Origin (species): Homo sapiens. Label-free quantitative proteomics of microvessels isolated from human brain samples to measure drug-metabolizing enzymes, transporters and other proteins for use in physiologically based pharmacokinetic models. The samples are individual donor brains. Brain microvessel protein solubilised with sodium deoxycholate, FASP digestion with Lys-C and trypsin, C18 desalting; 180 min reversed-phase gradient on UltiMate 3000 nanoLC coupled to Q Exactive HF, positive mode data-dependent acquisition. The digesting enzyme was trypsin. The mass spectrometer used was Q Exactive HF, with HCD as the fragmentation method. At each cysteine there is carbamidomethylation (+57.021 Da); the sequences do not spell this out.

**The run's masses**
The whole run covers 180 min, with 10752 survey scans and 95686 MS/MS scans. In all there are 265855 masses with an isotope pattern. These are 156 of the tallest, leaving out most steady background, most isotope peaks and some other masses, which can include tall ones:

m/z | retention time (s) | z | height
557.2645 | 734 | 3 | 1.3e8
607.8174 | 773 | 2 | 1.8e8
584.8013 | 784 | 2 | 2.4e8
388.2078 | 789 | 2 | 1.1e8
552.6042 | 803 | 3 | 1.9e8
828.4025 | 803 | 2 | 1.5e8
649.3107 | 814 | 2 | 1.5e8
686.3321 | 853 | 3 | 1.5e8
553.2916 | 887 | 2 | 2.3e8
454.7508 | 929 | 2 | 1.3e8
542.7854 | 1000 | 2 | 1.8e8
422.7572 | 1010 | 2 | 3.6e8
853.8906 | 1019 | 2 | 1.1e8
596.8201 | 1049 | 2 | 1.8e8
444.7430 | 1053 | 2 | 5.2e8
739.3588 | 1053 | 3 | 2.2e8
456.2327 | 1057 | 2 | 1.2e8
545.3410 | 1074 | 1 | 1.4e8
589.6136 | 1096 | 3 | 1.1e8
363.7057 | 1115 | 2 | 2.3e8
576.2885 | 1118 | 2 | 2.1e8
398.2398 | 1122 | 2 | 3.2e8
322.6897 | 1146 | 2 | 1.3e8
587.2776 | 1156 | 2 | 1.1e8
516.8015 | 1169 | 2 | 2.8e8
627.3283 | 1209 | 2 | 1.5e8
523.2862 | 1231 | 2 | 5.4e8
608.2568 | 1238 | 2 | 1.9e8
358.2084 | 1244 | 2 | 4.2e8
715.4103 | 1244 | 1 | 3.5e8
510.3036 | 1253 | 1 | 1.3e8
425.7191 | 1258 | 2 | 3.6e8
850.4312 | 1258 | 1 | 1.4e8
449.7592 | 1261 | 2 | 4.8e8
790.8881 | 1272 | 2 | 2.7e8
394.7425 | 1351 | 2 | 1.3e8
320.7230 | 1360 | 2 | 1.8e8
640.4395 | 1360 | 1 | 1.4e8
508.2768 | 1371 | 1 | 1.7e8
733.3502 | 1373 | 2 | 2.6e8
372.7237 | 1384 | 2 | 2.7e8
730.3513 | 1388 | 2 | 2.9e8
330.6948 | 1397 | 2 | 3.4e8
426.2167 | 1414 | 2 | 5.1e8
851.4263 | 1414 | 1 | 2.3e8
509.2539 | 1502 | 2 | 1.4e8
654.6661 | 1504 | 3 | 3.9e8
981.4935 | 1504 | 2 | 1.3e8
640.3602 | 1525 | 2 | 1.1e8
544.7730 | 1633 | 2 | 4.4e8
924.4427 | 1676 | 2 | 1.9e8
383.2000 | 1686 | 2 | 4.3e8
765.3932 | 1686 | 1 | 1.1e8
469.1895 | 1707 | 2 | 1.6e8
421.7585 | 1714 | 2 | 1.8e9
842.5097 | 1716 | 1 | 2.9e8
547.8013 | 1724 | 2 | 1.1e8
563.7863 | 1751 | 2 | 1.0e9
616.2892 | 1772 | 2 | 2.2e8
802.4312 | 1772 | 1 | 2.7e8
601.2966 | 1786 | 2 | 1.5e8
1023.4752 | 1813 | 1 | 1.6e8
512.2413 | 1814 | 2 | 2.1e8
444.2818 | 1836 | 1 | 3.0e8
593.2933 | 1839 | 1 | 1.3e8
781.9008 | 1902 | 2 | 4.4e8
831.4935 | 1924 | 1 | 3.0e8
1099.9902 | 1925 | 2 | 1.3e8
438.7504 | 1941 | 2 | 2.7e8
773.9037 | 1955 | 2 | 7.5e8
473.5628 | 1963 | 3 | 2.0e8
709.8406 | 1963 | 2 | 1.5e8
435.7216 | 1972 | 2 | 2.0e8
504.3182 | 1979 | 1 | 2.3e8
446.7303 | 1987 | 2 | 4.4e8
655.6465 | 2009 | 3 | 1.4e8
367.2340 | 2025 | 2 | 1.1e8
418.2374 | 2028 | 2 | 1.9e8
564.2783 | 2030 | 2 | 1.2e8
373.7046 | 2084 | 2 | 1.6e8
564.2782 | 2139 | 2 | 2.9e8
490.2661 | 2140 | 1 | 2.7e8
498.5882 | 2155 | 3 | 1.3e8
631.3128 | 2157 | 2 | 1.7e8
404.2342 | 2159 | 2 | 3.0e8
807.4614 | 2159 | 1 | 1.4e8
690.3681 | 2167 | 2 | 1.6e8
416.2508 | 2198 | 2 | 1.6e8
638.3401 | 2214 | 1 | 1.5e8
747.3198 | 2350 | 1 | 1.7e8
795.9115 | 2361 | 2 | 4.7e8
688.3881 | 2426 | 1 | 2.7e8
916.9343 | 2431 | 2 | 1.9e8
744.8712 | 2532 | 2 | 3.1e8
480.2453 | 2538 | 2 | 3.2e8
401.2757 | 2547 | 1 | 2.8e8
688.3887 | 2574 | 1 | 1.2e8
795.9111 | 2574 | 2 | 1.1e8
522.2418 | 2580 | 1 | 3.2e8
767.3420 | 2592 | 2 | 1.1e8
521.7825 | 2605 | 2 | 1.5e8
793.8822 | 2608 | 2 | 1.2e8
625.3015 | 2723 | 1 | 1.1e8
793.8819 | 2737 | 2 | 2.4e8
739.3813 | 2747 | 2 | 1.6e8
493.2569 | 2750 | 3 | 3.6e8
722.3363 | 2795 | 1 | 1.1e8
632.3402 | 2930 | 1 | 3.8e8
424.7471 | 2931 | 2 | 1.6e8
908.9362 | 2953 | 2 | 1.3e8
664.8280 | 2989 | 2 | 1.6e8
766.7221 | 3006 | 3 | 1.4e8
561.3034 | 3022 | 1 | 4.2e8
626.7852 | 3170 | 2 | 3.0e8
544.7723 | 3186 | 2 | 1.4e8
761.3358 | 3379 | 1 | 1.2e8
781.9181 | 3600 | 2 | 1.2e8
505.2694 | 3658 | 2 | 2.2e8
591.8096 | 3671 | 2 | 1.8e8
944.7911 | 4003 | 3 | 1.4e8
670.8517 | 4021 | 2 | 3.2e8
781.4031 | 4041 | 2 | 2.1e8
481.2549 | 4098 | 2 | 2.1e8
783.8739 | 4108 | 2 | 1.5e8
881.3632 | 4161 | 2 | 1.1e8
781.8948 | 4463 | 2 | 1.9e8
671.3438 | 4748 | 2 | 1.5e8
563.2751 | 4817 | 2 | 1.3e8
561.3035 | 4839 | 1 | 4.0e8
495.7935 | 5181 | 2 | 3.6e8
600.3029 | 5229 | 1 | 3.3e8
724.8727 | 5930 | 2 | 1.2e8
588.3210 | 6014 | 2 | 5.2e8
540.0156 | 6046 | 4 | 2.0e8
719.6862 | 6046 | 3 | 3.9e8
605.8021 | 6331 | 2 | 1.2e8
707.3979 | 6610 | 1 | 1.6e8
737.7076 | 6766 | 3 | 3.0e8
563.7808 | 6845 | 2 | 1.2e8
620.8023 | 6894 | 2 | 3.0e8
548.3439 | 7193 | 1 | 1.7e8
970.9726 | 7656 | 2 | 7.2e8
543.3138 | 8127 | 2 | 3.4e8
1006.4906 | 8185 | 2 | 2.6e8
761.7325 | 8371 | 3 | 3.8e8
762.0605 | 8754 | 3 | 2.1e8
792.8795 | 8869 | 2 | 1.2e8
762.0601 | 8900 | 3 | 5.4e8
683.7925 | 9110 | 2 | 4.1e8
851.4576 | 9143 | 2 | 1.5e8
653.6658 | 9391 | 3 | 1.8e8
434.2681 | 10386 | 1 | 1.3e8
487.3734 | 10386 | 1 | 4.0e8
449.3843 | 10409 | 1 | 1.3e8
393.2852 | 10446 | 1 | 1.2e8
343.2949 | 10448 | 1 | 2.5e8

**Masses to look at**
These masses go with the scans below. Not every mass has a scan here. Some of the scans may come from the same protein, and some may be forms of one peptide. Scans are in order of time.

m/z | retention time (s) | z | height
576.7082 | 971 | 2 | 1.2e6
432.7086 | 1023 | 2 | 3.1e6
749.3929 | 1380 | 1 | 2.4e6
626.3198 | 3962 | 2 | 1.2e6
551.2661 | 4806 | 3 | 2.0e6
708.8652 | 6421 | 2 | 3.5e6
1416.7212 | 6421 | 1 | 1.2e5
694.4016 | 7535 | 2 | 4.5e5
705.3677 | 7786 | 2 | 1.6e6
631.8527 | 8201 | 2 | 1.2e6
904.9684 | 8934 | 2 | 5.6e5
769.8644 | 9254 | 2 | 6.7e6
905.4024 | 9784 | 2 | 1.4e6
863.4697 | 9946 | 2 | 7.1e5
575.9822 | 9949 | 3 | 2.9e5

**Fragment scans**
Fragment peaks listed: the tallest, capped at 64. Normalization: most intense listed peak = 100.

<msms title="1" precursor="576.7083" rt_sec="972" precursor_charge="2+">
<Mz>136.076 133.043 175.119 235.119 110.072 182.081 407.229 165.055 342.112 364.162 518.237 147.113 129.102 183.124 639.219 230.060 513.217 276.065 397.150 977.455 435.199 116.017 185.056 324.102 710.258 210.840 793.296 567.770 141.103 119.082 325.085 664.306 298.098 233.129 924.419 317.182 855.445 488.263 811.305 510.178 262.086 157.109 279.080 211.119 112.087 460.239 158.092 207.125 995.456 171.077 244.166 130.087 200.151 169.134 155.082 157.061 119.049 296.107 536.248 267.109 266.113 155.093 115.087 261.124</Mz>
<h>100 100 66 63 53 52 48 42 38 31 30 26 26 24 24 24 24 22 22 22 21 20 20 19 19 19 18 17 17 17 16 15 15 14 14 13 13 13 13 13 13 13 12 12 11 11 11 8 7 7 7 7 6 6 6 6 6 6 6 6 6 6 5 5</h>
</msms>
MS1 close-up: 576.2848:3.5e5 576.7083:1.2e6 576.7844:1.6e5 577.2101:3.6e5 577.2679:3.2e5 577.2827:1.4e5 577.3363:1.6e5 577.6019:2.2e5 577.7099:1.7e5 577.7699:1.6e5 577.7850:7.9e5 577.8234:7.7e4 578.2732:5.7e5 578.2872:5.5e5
Putative peptide: CDPHEATCY
P(correct): 99%
Runners-up: none close
Explained peaks: [(182.081, "y1"), (342.112, "y2"), (276.065, "b2"), (510.178, "b4"), (639.219, "b5"), (710.258, "b6"), (811.305, "b7"), (324.102, "y2-H2O"), (793.296, "b7-H2O"), (397.150, "b7-H2O 2+"), (133.043, "a1"), (364.162, "int(PHE)"), (435.199, "int(PHEA)"), (536.248, "int(PHEAT)"), (110.072, "Imm-H"), (136.076, "Imm-Y")]

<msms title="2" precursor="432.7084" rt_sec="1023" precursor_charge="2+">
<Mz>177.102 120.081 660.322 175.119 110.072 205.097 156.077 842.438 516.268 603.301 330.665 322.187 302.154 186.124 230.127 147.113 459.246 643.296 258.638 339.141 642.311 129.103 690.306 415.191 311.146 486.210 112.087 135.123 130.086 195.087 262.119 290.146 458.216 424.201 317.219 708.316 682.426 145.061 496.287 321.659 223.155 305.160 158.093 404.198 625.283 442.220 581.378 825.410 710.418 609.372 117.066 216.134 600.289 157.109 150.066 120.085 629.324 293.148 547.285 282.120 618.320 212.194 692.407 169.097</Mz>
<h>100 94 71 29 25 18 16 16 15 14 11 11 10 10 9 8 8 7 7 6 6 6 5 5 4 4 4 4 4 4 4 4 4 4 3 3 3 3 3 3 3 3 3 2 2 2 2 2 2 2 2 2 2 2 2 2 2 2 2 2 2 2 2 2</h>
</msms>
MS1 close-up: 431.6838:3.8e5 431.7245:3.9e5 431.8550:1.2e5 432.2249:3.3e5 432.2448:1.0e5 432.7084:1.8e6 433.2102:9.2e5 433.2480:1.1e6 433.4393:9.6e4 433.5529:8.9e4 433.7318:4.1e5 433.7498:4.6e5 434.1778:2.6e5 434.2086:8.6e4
Putative peptide: GFGSGHFR
P(correct): 99%
Runners-up: none close
Explained peaks: [(175.119, "y1"), (322.187, "y2"), (459.246, "y3"), (516.268, "y4"), (258.638, "y4 2+"), (603.301, "y5"), (302.154, "y5 2+"), (660.322, "y6"), (330.665, "y6 2+"), (404.198, "y7 2+"), (205.097, "b2"), (262.119, "b3"), (690.306, "b7"), (157.109, "y1-H2O"), (158.093, "y1-NH3"), (305.160, "y2-NH3"), (442.220, "y3-NH3"), (293.148, "y5-H2O 2+"), (642.311, "y6-H2O"), (643.296, "y6-NH3"), (321.659, "y6-H2O 2+"), (177.102, "a2"), (117.066, "int(GS-CO)"), (145.061, "int(GS)"), (195.087, "int(GH)"), (282.120, "int(SGH)"), (339.141, "int(GSGH)"), (110.072, "Imm-H"), (112.087, "Imm-R-NH3"), (120.081, "Imm-F")]

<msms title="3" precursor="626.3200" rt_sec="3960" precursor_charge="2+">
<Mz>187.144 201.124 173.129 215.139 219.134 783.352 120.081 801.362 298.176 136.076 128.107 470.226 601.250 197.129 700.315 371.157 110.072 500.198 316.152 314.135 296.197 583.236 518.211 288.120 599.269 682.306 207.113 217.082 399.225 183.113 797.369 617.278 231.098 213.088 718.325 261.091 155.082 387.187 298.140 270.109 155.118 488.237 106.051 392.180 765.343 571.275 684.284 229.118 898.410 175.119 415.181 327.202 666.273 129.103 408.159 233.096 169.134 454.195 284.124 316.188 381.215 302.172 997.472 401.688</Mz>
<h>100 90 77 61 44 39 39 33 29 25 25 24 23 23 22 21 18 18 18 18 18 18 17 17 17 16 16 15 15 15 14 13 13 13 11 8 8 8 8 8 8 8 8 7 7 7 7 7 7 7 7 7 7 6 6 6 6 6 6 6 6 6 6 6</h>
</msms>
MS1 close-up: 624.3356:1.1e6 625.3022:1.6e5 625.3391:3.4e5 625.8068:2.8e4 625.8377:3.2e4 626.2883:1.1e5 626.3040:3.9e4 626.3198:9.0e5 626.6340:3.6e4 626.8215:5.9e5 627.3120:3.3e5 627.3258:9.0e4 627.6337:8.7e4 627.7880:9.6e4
Putative peptide: VTDATETTITIS
P(correct): 99%
Runners-up: none close
Explained peaks: [(106.051, "y1"), (219.134, "y2"), (201.124, "b2"), (316.152, "b3"), (387.187, "b4"), (488.237, "b5"), (617.278, "b6"), (718.325, "b7"), (302.172, "y3-H2O"), (183.113, "b2-H2O"), (298.140, "b3-H2O"), (470.226, "b5-H2O"), (599.269, "b6-H2O"), (700.315, "b7-H2O"), (801.362, "b8-H2O"), (173.129, "a2"), (270.109, "int(TDA-H2O)"), (288.120, "int(TDA)"), (298.176, "int(TTI-H2O)"), (316.188, "int(TTI)")]

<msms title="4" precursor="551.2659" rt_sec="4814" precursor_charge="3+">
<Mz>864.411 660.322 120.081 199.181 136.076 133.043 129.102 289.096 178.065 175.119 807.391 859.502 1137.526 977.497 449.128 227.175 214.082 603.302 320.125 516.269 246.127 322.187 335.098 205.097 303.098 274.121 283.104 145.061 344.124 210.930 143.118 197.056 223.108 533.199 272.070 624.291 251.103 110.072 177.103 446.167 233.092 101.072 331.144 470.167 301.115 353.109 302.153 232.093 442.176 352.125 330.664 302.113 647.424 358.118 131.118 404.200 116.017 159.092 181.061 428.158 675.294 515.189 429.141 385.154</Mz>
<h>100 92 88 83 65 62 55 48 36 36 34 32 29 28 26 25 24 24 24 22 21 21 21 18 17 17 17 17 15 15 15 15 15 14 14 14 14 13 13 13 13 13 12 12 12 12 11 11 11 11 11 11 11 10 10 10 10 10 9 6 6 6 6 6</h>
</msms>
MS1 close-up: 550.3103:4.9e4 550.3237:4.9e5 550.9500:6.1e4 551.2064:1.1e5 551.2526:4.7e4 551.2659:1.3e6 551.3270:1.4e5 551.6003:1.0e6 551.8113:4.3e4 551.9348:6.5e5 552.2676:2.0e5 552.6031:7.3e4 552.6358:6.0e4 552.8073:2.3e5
Compared with scan 2, the neutral mass is about 787.37 Da heavier. Recurring here: scan 2's y1, y2, y4, y5, y5 2+, y6, y6 2+ and y7 2+.
Putative peptide: LLCQCLGFGSGHFR
P(correct): 99%
Runners-up: none close
Explained peaks: [(175.119, "y1"), (322.187, "y2"), (516.269, "y4"), (603.302, "y5"), (302.153, "y5 2+"), (660.322, "y6"), (330.664, "y6 2+"), (807.391, "y7"), (404.200, "y7 2+"), (864.411, "y8"), (977.497, "y9"), (1137.526, "y10"), (227.175, "b2"), (675.294, "b5"), (624.291, "y11-H2O 2+"), (199.181, "a2"), (145.061, "int(GS)"), (177.103, "int(GF-CO)"), (205.097, "int(GF)"), (246.127, "int(LC-CO)"), (274.121, "int(LC)"), (289.096, "int(CQ)"), (331.144, "int(CLG)"), (449.128, "int(CQC)"), (101.072, "Imm-Q"), (110.072, "Imm-H"), (120.081, "Imm-F"), (133.043, "Imm-C(cam)")]

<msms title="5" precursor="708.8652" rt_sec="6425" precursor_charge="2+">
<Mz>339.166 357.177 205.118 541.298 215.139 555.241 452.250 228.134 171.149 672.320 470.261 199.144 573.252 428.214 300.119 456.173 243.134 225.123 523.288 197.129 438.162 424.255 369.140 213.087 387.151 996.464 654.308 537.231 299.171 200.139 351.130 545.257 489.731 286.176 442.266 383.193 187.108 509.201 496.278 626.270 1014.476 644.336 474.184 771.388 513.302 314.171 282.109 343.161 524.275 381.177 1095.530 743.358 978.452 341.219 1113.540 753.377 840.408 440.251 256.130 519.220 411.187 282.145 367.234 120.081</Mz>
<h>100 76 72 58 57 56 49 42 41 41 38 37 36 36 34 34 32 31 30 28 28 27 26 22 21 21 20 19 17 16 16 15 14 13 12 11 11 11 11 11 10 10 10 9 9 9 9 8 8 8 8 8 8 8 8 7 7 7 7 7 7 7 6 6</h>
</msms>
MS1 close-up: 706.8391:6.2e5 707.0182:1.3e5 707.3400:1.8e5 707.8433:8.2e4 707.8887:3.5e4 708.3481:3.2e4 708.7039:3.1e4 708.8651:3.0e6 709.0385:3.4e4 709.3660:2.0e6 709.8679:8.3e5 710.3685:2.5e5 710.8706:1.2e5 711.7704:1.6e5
Putative peptide: EINLAPDSSSVVVS
P(correct): 99%
Runners-up: none close
Explained peaks: [(205.118, "y2"), (243.134, "b2"), (357.177, "b3"), (470.261, "b4"), (541.298, "b5"), (753.377, "b7"), (840.408, "b8"), (1014.476, "b10"), (1113.540, "b11"), (187.108, "y2-H2O"), (286.176, "y3-H2O"), (225.123, "b2-H2O"), (339.166, "b3-H2O"), (452.250, "b4-H2O"), (523.288, "b5-H2O"), (524.275, "b5-NH3"), (996.464, "b10-H2O"), (1095.530, "b11-H2O"), (215.139, "a2"), (442.266, "a4"), (513.302, "a5"), (171.149, "int(VV-CO)"), (199.144, "int(VV)"), (200.139, "int(IN-CO)"), (213.087, "int(PD)"), (228.134, "int(IN)"), (282.109, "int(PDS-H2O)"), (299.171, "int(NLA)"), (300.119, "int(PDS)"), (341.219, "int(INL)"), (387.151, "int(PDSS)"), (474.184, "int(PDSSS)"), (573.252, "int(PDSSSV)")]

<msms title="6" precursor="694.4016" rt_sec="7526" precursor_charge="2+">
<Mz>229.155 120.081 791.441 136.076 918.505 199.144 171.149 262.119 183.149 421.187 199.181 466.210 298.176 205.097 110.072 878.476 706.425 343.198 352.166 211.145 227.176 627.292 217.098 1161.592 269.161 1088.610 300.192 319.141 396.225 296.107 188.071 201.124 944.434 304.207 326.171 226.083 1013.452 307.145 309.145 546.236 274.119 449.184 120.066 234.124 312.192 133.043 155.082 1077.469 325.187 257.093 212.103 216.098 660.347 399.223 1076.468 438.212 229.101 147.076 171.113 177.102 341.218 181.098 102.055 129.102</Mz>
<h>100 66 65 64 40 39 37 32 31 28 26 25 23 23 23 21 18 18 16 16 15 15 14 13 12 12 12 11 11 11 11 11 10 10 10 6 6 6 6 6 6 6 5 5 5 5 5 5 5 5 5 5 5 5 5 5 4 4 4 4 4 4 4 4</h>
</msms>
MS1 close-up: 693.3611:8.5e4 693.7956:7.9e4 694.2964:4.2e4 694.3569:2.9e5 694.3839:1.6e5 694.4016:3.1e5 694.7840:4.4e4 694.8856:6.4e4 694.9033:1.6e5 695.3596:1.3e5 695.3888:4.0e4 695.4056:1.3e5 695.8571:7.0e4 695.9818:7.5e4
Putative peptide: VVTPLSPPTNLHL
P(correct): 75%
Runners-up: none close
Explained peaks: [(269.161, "y2"), (791.441, "y7"), (396.225, "y7 2+"), (878.476, "y8"), (1088.610, "y10"), (199.144, "b2"), (300.192, "b3"), (171.149, "a2"), (298.176, "int(VTP)"), (312.192, "int(TPL)"), (399.223, "int(TPLS)"), (660.347, "int(PPTNLH)"), (110.072, "Imm-H")]

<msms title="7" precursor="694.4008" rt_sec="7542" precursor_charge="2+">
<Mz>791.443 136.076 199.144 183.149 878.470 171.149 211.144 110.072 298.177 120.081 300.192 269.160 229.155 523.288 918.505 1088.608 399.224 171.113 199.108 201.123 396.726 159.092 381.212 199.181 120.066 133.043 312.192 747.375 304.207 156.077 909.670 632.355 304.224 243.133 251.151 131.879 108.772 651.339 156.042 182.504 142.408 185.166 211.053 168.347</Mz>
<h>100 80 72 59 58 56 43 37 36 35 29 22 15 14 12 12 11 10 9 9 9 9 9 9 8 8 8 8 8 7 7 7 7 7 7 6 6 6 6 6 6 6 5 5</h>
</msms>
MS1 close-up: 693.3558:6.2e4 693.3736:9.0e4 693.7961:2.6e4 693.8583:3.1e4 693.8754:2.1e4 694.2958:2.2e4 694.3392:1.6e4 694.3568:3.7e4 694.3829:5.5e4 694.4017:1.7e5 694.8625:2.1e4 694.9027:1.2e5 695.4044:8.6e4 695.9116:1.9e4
Putative peptide: VVTPLSPPTNLHL
P(correct): 85%
Runners-up: none close
Explained peaks: [(269.160, "y2"), (791.443, "y7"), (878.470, "y8"), (1088.608, "y10"), (199.144, "b2"), (300.192, "b3"), (251.151, "y2-H2O"), (171.149, "a2"), (171.113, "int(TP-CO)"), (183.149, "int(PL-CO)"), (199.108, "int(TP)"), (201.123, "int(VT)"), (211.144, "int(PL)"), (298.177, "int(VTP)"), (312.192, "int(TPL)"), (399.224, "int(TPLS)"), (523.288, "int(PPTNL)"), (110.072, "Imm-H")]

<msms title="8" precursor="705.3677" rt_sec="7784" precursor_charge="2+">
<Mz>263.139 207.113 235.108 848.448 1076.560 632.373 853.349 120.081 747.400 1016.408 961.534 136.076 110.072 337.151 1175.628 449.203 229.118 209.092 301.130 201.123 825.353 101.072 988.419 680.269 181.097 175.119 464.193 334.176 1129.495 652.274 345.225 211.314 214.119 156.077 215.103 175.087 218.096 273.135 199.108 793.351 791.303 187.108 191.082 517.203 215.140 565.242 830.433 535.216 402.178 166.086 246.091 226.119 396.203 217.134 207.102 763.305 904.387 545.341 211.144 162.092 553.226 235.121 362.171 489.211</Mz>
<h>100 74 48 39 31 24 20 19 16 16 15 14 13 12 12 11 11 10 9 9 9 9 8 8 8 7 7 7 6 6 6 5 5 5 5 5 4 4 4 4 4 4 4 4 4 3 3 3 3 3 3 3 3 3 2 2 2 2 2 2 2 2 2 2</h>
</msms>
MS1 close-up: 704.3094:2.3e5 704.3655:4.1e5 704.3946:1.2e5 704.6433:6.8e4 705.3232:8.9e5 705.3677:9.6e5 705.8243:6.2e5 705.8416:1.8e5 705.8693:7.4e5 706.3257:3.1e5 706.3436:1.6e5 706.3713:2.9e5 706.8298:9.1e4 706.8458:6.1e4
Putative peptide: SFVDITDSSIGLR
P(correct): 99%
Runners-up: none close
Explained peaks: [(175.119, "y1"), (345.225, "y3"), (545.341, "y5"), (632.373, "y6"), (747.400, "y7"), (848.448, "y8"), (961.534, "y9"), (1076.560, "y10"), (1175.628, "y11"), (235.108, "b2"), (334.176, "b3"), (449.203, "b4"), (830.433, "y8-H2O"), (207.113, "a2"), (187.108, "int(VD-CO)"), (201.123, "int(SI)"), (215.103, "int(VD)"), (215.140, "int(IT)"), (229.118, "int(DI)"), (362.171, "int(FVD)"), (120.081, "Imm-F")]

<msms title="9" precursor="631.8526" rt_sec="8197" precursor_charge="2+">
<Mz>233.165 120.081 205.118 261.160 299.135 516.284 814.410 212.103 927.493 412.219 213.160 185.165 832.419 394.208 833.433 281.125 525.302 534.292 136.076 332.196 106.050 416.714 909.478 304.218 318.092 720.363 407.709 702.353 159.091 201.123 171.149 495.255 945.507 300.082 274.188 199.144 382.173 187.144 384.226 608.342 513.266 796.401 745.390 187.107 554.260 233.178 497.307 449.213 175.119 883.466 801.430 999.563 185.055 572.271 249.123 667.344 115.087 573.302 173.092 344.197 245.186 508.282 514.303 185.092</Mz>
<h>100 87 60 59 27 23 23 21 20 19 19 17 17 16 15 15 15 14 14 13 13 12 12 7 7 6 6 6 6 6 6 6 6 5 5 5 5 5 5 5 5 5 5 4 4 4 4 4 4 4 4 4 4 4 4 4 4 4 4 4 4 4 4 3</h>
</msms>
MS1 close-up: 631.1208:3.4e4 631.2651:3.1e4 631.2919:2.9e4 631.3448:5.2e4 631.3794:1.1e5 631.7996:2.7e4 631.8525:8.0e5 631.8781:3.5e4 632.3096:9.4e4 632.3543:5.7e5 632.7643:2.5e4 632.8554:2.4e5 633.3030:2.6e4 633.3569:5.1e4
Putative peptide: FLATTPNSLLVS
P(correct): 99%
Runners-up: none close
Explained peaks: [(106.050, "y1"), (205.118, "y2"), (261.160, "b2"), (332.196, "b3"), (534.292, "b5"), (745.390, "b7"), (832.419, "b8"), (945.507, "b9"), (187.107, "y2-H2O"), (516.284, "b5-H2O"), (814.410, "b8-H2O"), (927.493, "b9-H2O"), (233.165, "a2"), (173.092, "int(AT)"), (185.165, "int(LV-CO)"), (201.123, "int(SL)"), (212.103, "int(PN)"), (213.160, "int(LV)"), (281.125, "int(PNS-H2O)"), (299.135, "int(PNS)"), (412.219, "int(PNSL)"), (525.302, "int(PNSLL)"), (120.081, "Imm-F")]

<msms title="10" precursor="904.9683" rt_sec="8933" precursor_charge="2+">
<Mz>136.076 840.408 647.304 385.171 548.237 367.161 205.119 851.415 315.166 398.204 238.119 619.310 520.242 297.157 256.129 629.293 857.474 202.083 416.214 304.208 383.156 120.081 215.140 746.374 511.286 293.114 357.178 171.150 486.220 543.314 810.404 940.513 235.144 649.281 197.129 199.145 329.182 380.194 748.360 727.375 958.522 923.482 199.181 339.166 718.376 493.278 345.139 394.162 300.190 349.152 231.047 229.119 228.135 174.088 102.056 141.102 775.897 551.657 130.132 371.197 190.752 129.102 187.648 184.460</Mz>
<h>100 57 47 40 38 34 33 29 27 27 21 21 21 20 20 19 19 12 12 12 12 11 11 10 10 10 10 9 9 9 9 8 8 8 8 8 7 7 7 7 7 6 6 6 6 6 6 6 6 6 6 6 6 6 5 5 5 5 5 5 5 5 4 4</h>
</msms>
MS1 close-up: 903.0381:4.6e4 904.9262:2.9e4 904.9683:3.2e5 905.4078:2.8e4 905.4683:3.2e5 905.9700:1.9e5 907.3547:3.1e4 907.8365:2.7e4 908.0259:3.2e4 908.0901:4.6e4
Putative peptide: NSITLTNLTPGTEYVVS
P(correct): 90%
Runners-up: none close
Explained peaks: [(205.119, "y2"), (851.415, "y8"), (202.083, "b2"), (315.166, "b3"), (416.214, "b4"), (857.474, "b8"), (958.522, "b9"), (297.157, "b3-H2O"), (398.204, "b4-H2O"), (511.286, "b5-H2O"), (940.513, "b9-H2O"), (174.088, "a2"), (238.119, "int(TPG-H2O)"), (256.129, "int(TPG)"), (329.182, "int(LTN)"), (357.178, "int(TPGT)"), (385.171, "int(PGTE)"), (394.162, "int(TEY)"), (548.237, "int(PGTEY)"), (647.304, "int(PGTEYV)"), (102.056, "Imm-E"), (136.076, "Imm-Y")]

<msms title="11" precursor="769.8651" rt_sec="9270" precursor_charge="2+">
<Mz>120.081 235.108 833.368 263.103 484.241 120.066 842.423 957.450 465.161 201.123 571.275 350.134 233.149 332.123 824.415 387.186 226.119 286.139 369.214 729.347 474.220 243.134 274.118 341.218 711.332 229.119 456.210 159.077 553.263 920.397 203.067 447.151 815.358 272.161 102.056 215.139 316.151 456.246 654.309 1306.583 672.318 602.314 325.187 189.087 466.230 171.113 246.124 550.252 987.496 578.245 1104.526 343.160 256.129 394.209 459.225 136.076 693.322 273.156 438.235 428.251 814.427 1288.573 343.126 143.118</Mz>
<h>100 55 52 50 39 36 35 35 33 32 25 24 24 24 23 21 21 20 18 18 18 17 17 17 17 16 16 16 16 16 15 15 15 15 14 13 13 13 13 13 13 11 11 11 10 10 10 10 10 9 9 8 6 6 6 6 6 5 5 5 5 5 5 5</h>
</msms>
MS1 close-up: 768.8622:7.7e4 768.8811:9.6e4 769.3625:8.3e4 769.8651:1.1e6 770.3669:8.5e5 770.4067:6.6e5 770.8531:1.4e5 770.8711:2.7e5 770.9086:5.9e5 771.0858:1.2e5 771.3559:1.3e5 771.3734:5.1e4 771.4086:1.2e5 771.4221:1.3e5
Putative peptide: TGLDSPTGIDFSDIT
P(correct): 99%
Runners-up: none close
Explained peaks: [(120.066, "y1"), (233.149, "y2"), (159.077, "b2"), (272.161, "b3"), (387.186, "b4"), (474.220, "b5"), (571.275, "b6"), (672.318, "b7"), (729.347, "b8"), (842.423, "b9"), (957.450, "b10"), (1104.526, "b11"), (1306.583, "b13"), (102.056, "y1-H2O"), (215.139, "y2-H2O"), (456.210, "b5-H2O"), (553.263, "b6-H2O"), (654.309, "b7-H2O"), (711.332, "b8-H2O"), (824.415, "b9-H2O"), (1288.573, "b13-H2O"), (814.427, "a9"), (143.118, "int(GL-CO)"), (171.113, "int(GL)"), (201.123, "int(LD-CO)"), (203.067, "int(DS)"), (229.119, "int(LD)"), (235.108, "int(FS)"), (256.129, "int(PTG)"), (263.103, "int(DF)"), (286.139, "int(GLD)"), (316.151, "int(LDS)"), (332.123, "int(DFS-H2O)"), (343.160, "int(SPTG)"), (350.134, "int(DFS)"), (369.214, "int(PTGI)"), (465.161, "int(DFSD)"), (484.241, "int(PTGID)"), (120.081, "Imm-F")]

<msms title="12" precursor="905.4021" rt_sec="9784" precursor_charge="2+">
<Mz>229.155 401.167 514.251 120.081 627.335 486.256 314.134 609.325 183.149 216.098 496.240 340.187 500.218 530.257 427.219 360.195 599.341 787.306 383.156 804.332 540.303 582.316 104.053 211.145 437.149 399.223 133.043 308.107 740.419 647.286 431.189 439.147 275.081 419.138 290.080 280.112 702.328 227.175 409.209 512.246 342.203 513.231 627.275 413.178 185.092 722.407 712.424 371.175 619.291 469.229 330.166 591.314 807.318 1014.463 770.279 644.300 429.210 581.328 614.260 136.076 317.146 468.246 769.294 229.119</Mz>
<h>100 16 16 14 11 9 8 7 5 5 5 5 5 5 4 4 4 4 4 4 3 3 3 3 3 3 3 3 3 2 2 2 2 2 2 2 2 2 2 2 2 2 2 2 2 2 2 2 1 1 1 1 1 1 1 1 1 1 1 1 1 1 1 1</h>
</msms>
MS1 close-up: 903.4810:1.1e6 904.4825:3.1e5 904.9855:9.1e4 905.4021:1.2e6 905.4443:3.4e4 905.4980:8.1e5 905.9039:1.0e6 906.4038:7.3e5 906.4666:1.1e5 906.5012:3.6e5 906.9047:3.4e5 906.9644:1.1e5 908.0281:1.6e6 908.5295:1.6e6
Putative peptide: TNTNVNCPIECFMPL
P(correct): 99%
Runners-up: none close
Explained peaks: [(229.155, "y2"), (360.195, "y3"), (216.098, "b2"), (317.146, "b3"), (431.189, "b4"), (530.257, "b5"), (644.300, "b6"), (804.332, "b7"), (1014.463, "b9"), (211.145, "y2-H2O"), (413.178, "b4-H2O"), (512.246, "b5-H2O"), (513.231, "b5-NH3"), (627.275, "b6-NH3"), (787.306, "b7-NH3"), (275.081, "int(NC)"), (280.112, "int(CF-CO)"), (290.080, "int(EC)"), (308.107, "int(CF)"), (340.187, "int(PIE)"), (371.175, "int(CPI)"), (419.138, "int(ECF-H2O)"), (429.210, "int(NTNV)"), (437.149, "int(ECF)"), (439.147, "int(CFM)"), (500.218, "int(CPIE)"), (647.286, "int(PIECF)"), (104.053, "Imm-M"), (120.081, "Imm-F"), (133.043, "Imm-C(cam)")]

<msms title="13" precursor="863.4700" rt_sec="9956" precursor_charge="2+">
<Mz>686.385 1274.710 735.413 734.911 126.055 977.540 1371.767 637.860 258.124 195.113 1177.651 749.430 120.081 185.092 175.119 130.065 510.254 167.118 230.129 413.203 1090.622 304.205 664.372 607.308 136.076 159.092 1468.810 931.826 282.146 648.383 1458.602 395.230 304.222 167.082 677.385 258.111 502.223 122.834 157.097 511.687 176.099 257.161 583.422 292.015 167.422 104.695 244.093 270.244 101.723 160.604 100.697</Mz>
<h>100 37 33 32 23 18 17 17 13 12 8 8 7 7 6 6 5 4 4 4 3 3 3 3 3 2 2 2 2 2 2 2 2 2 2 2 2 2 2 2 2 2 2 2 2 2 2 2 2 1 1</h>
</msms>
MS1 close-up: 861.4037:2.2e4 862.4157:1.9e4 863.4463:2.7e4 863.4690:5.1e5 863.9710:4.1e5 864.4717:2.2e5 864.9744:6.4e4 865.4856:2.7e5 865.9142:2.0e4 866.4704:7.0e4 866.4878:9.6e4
Putative peptide: WAPPPSIDLTNFLVR
P(correct): 99%
Runners-up: none close
Explained peaks: [(175.119, "y1"), (648.383, "y5"), (749.430, "y6"), (977.540, "y8"), (1090.622, "y9"), (1177.651, "y10"), (1274.710, "y11"), (637.860, "y11 2+"), (1371.767, "y12"), (686.385, "y12 2+"), (1468.810, "y13"), (734.911, "y13 2+"), (258.124, "b2"), (257.161, "y2-NH3"), (677.385, "y12-H2O 2+"), (230.129, "a2"), (157.097, "int(PS-CO)"), (167.082, "int(PS-H2O)"), (167.118, "int(PP-CO)"), (185.092, "int(PS)"), (195.113, "int(PP)"), (282.146, "int(PPS)"), (395.230, "int(PPSI)"), (413.203, "int(PSID)"), (510.254, "int(PPSID)"), (607.308, "int(PPPSID)"), (120.081, "Imm-F"), (159.092, "Imm-W"), (735.413, "y13 2+ 13C")]

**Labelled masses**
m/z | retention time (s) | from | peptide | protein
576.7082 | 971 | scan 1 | CDPHEATCY | FN1
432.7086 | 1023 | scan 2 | GFGSGHFR | FN1
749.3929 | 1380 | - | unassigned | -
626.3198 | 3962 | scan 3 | VTDATETTITIS | FN1
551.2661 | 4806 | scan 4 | LLCQCLGFGSGHFR | FN1
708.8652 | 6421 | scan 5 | EINLAPDSSSVVVS | FN1
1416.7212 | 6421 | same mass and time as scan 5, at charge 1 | EINLAPDSSSVVVS | FN1
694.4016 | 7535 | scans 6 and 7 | VVTPLSPPTNLHL | FN1
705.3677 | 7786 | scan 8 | SFVDITDSSIGLR | FN1
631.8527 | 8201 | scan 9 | FLATTPNSLLVS | FN1
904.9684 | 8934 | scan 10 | NSITLTNLTPGTEYVVS | FN1
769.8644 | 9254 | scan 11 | TGLDSPTGIDFSDIT | FN1
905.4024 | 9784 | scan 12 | TNTNVNCPIECFMPL | FN1
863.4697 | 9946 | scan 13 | WAPPPSIDLTNFLVR | FN1
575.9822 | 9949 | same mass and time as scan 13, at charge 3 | WAPPPSIDLTNFLVR | FN1

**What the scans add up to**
- Scans 1, 2, 3, 4, 5, 7, 8, 9, 10, 11, 12 and 13: 12 peptides of Fibronectin (FN1, P02751). These scans cover residues 1170-1182, 1274-1286, 1378-1392, 1447-1461, 1502-1518, 1858-1871, 1913-1924, 2002-2013, 2322-2335, 2379-2387 and 2452-2466 of its 2477 residues. Scan 6 may belong here too.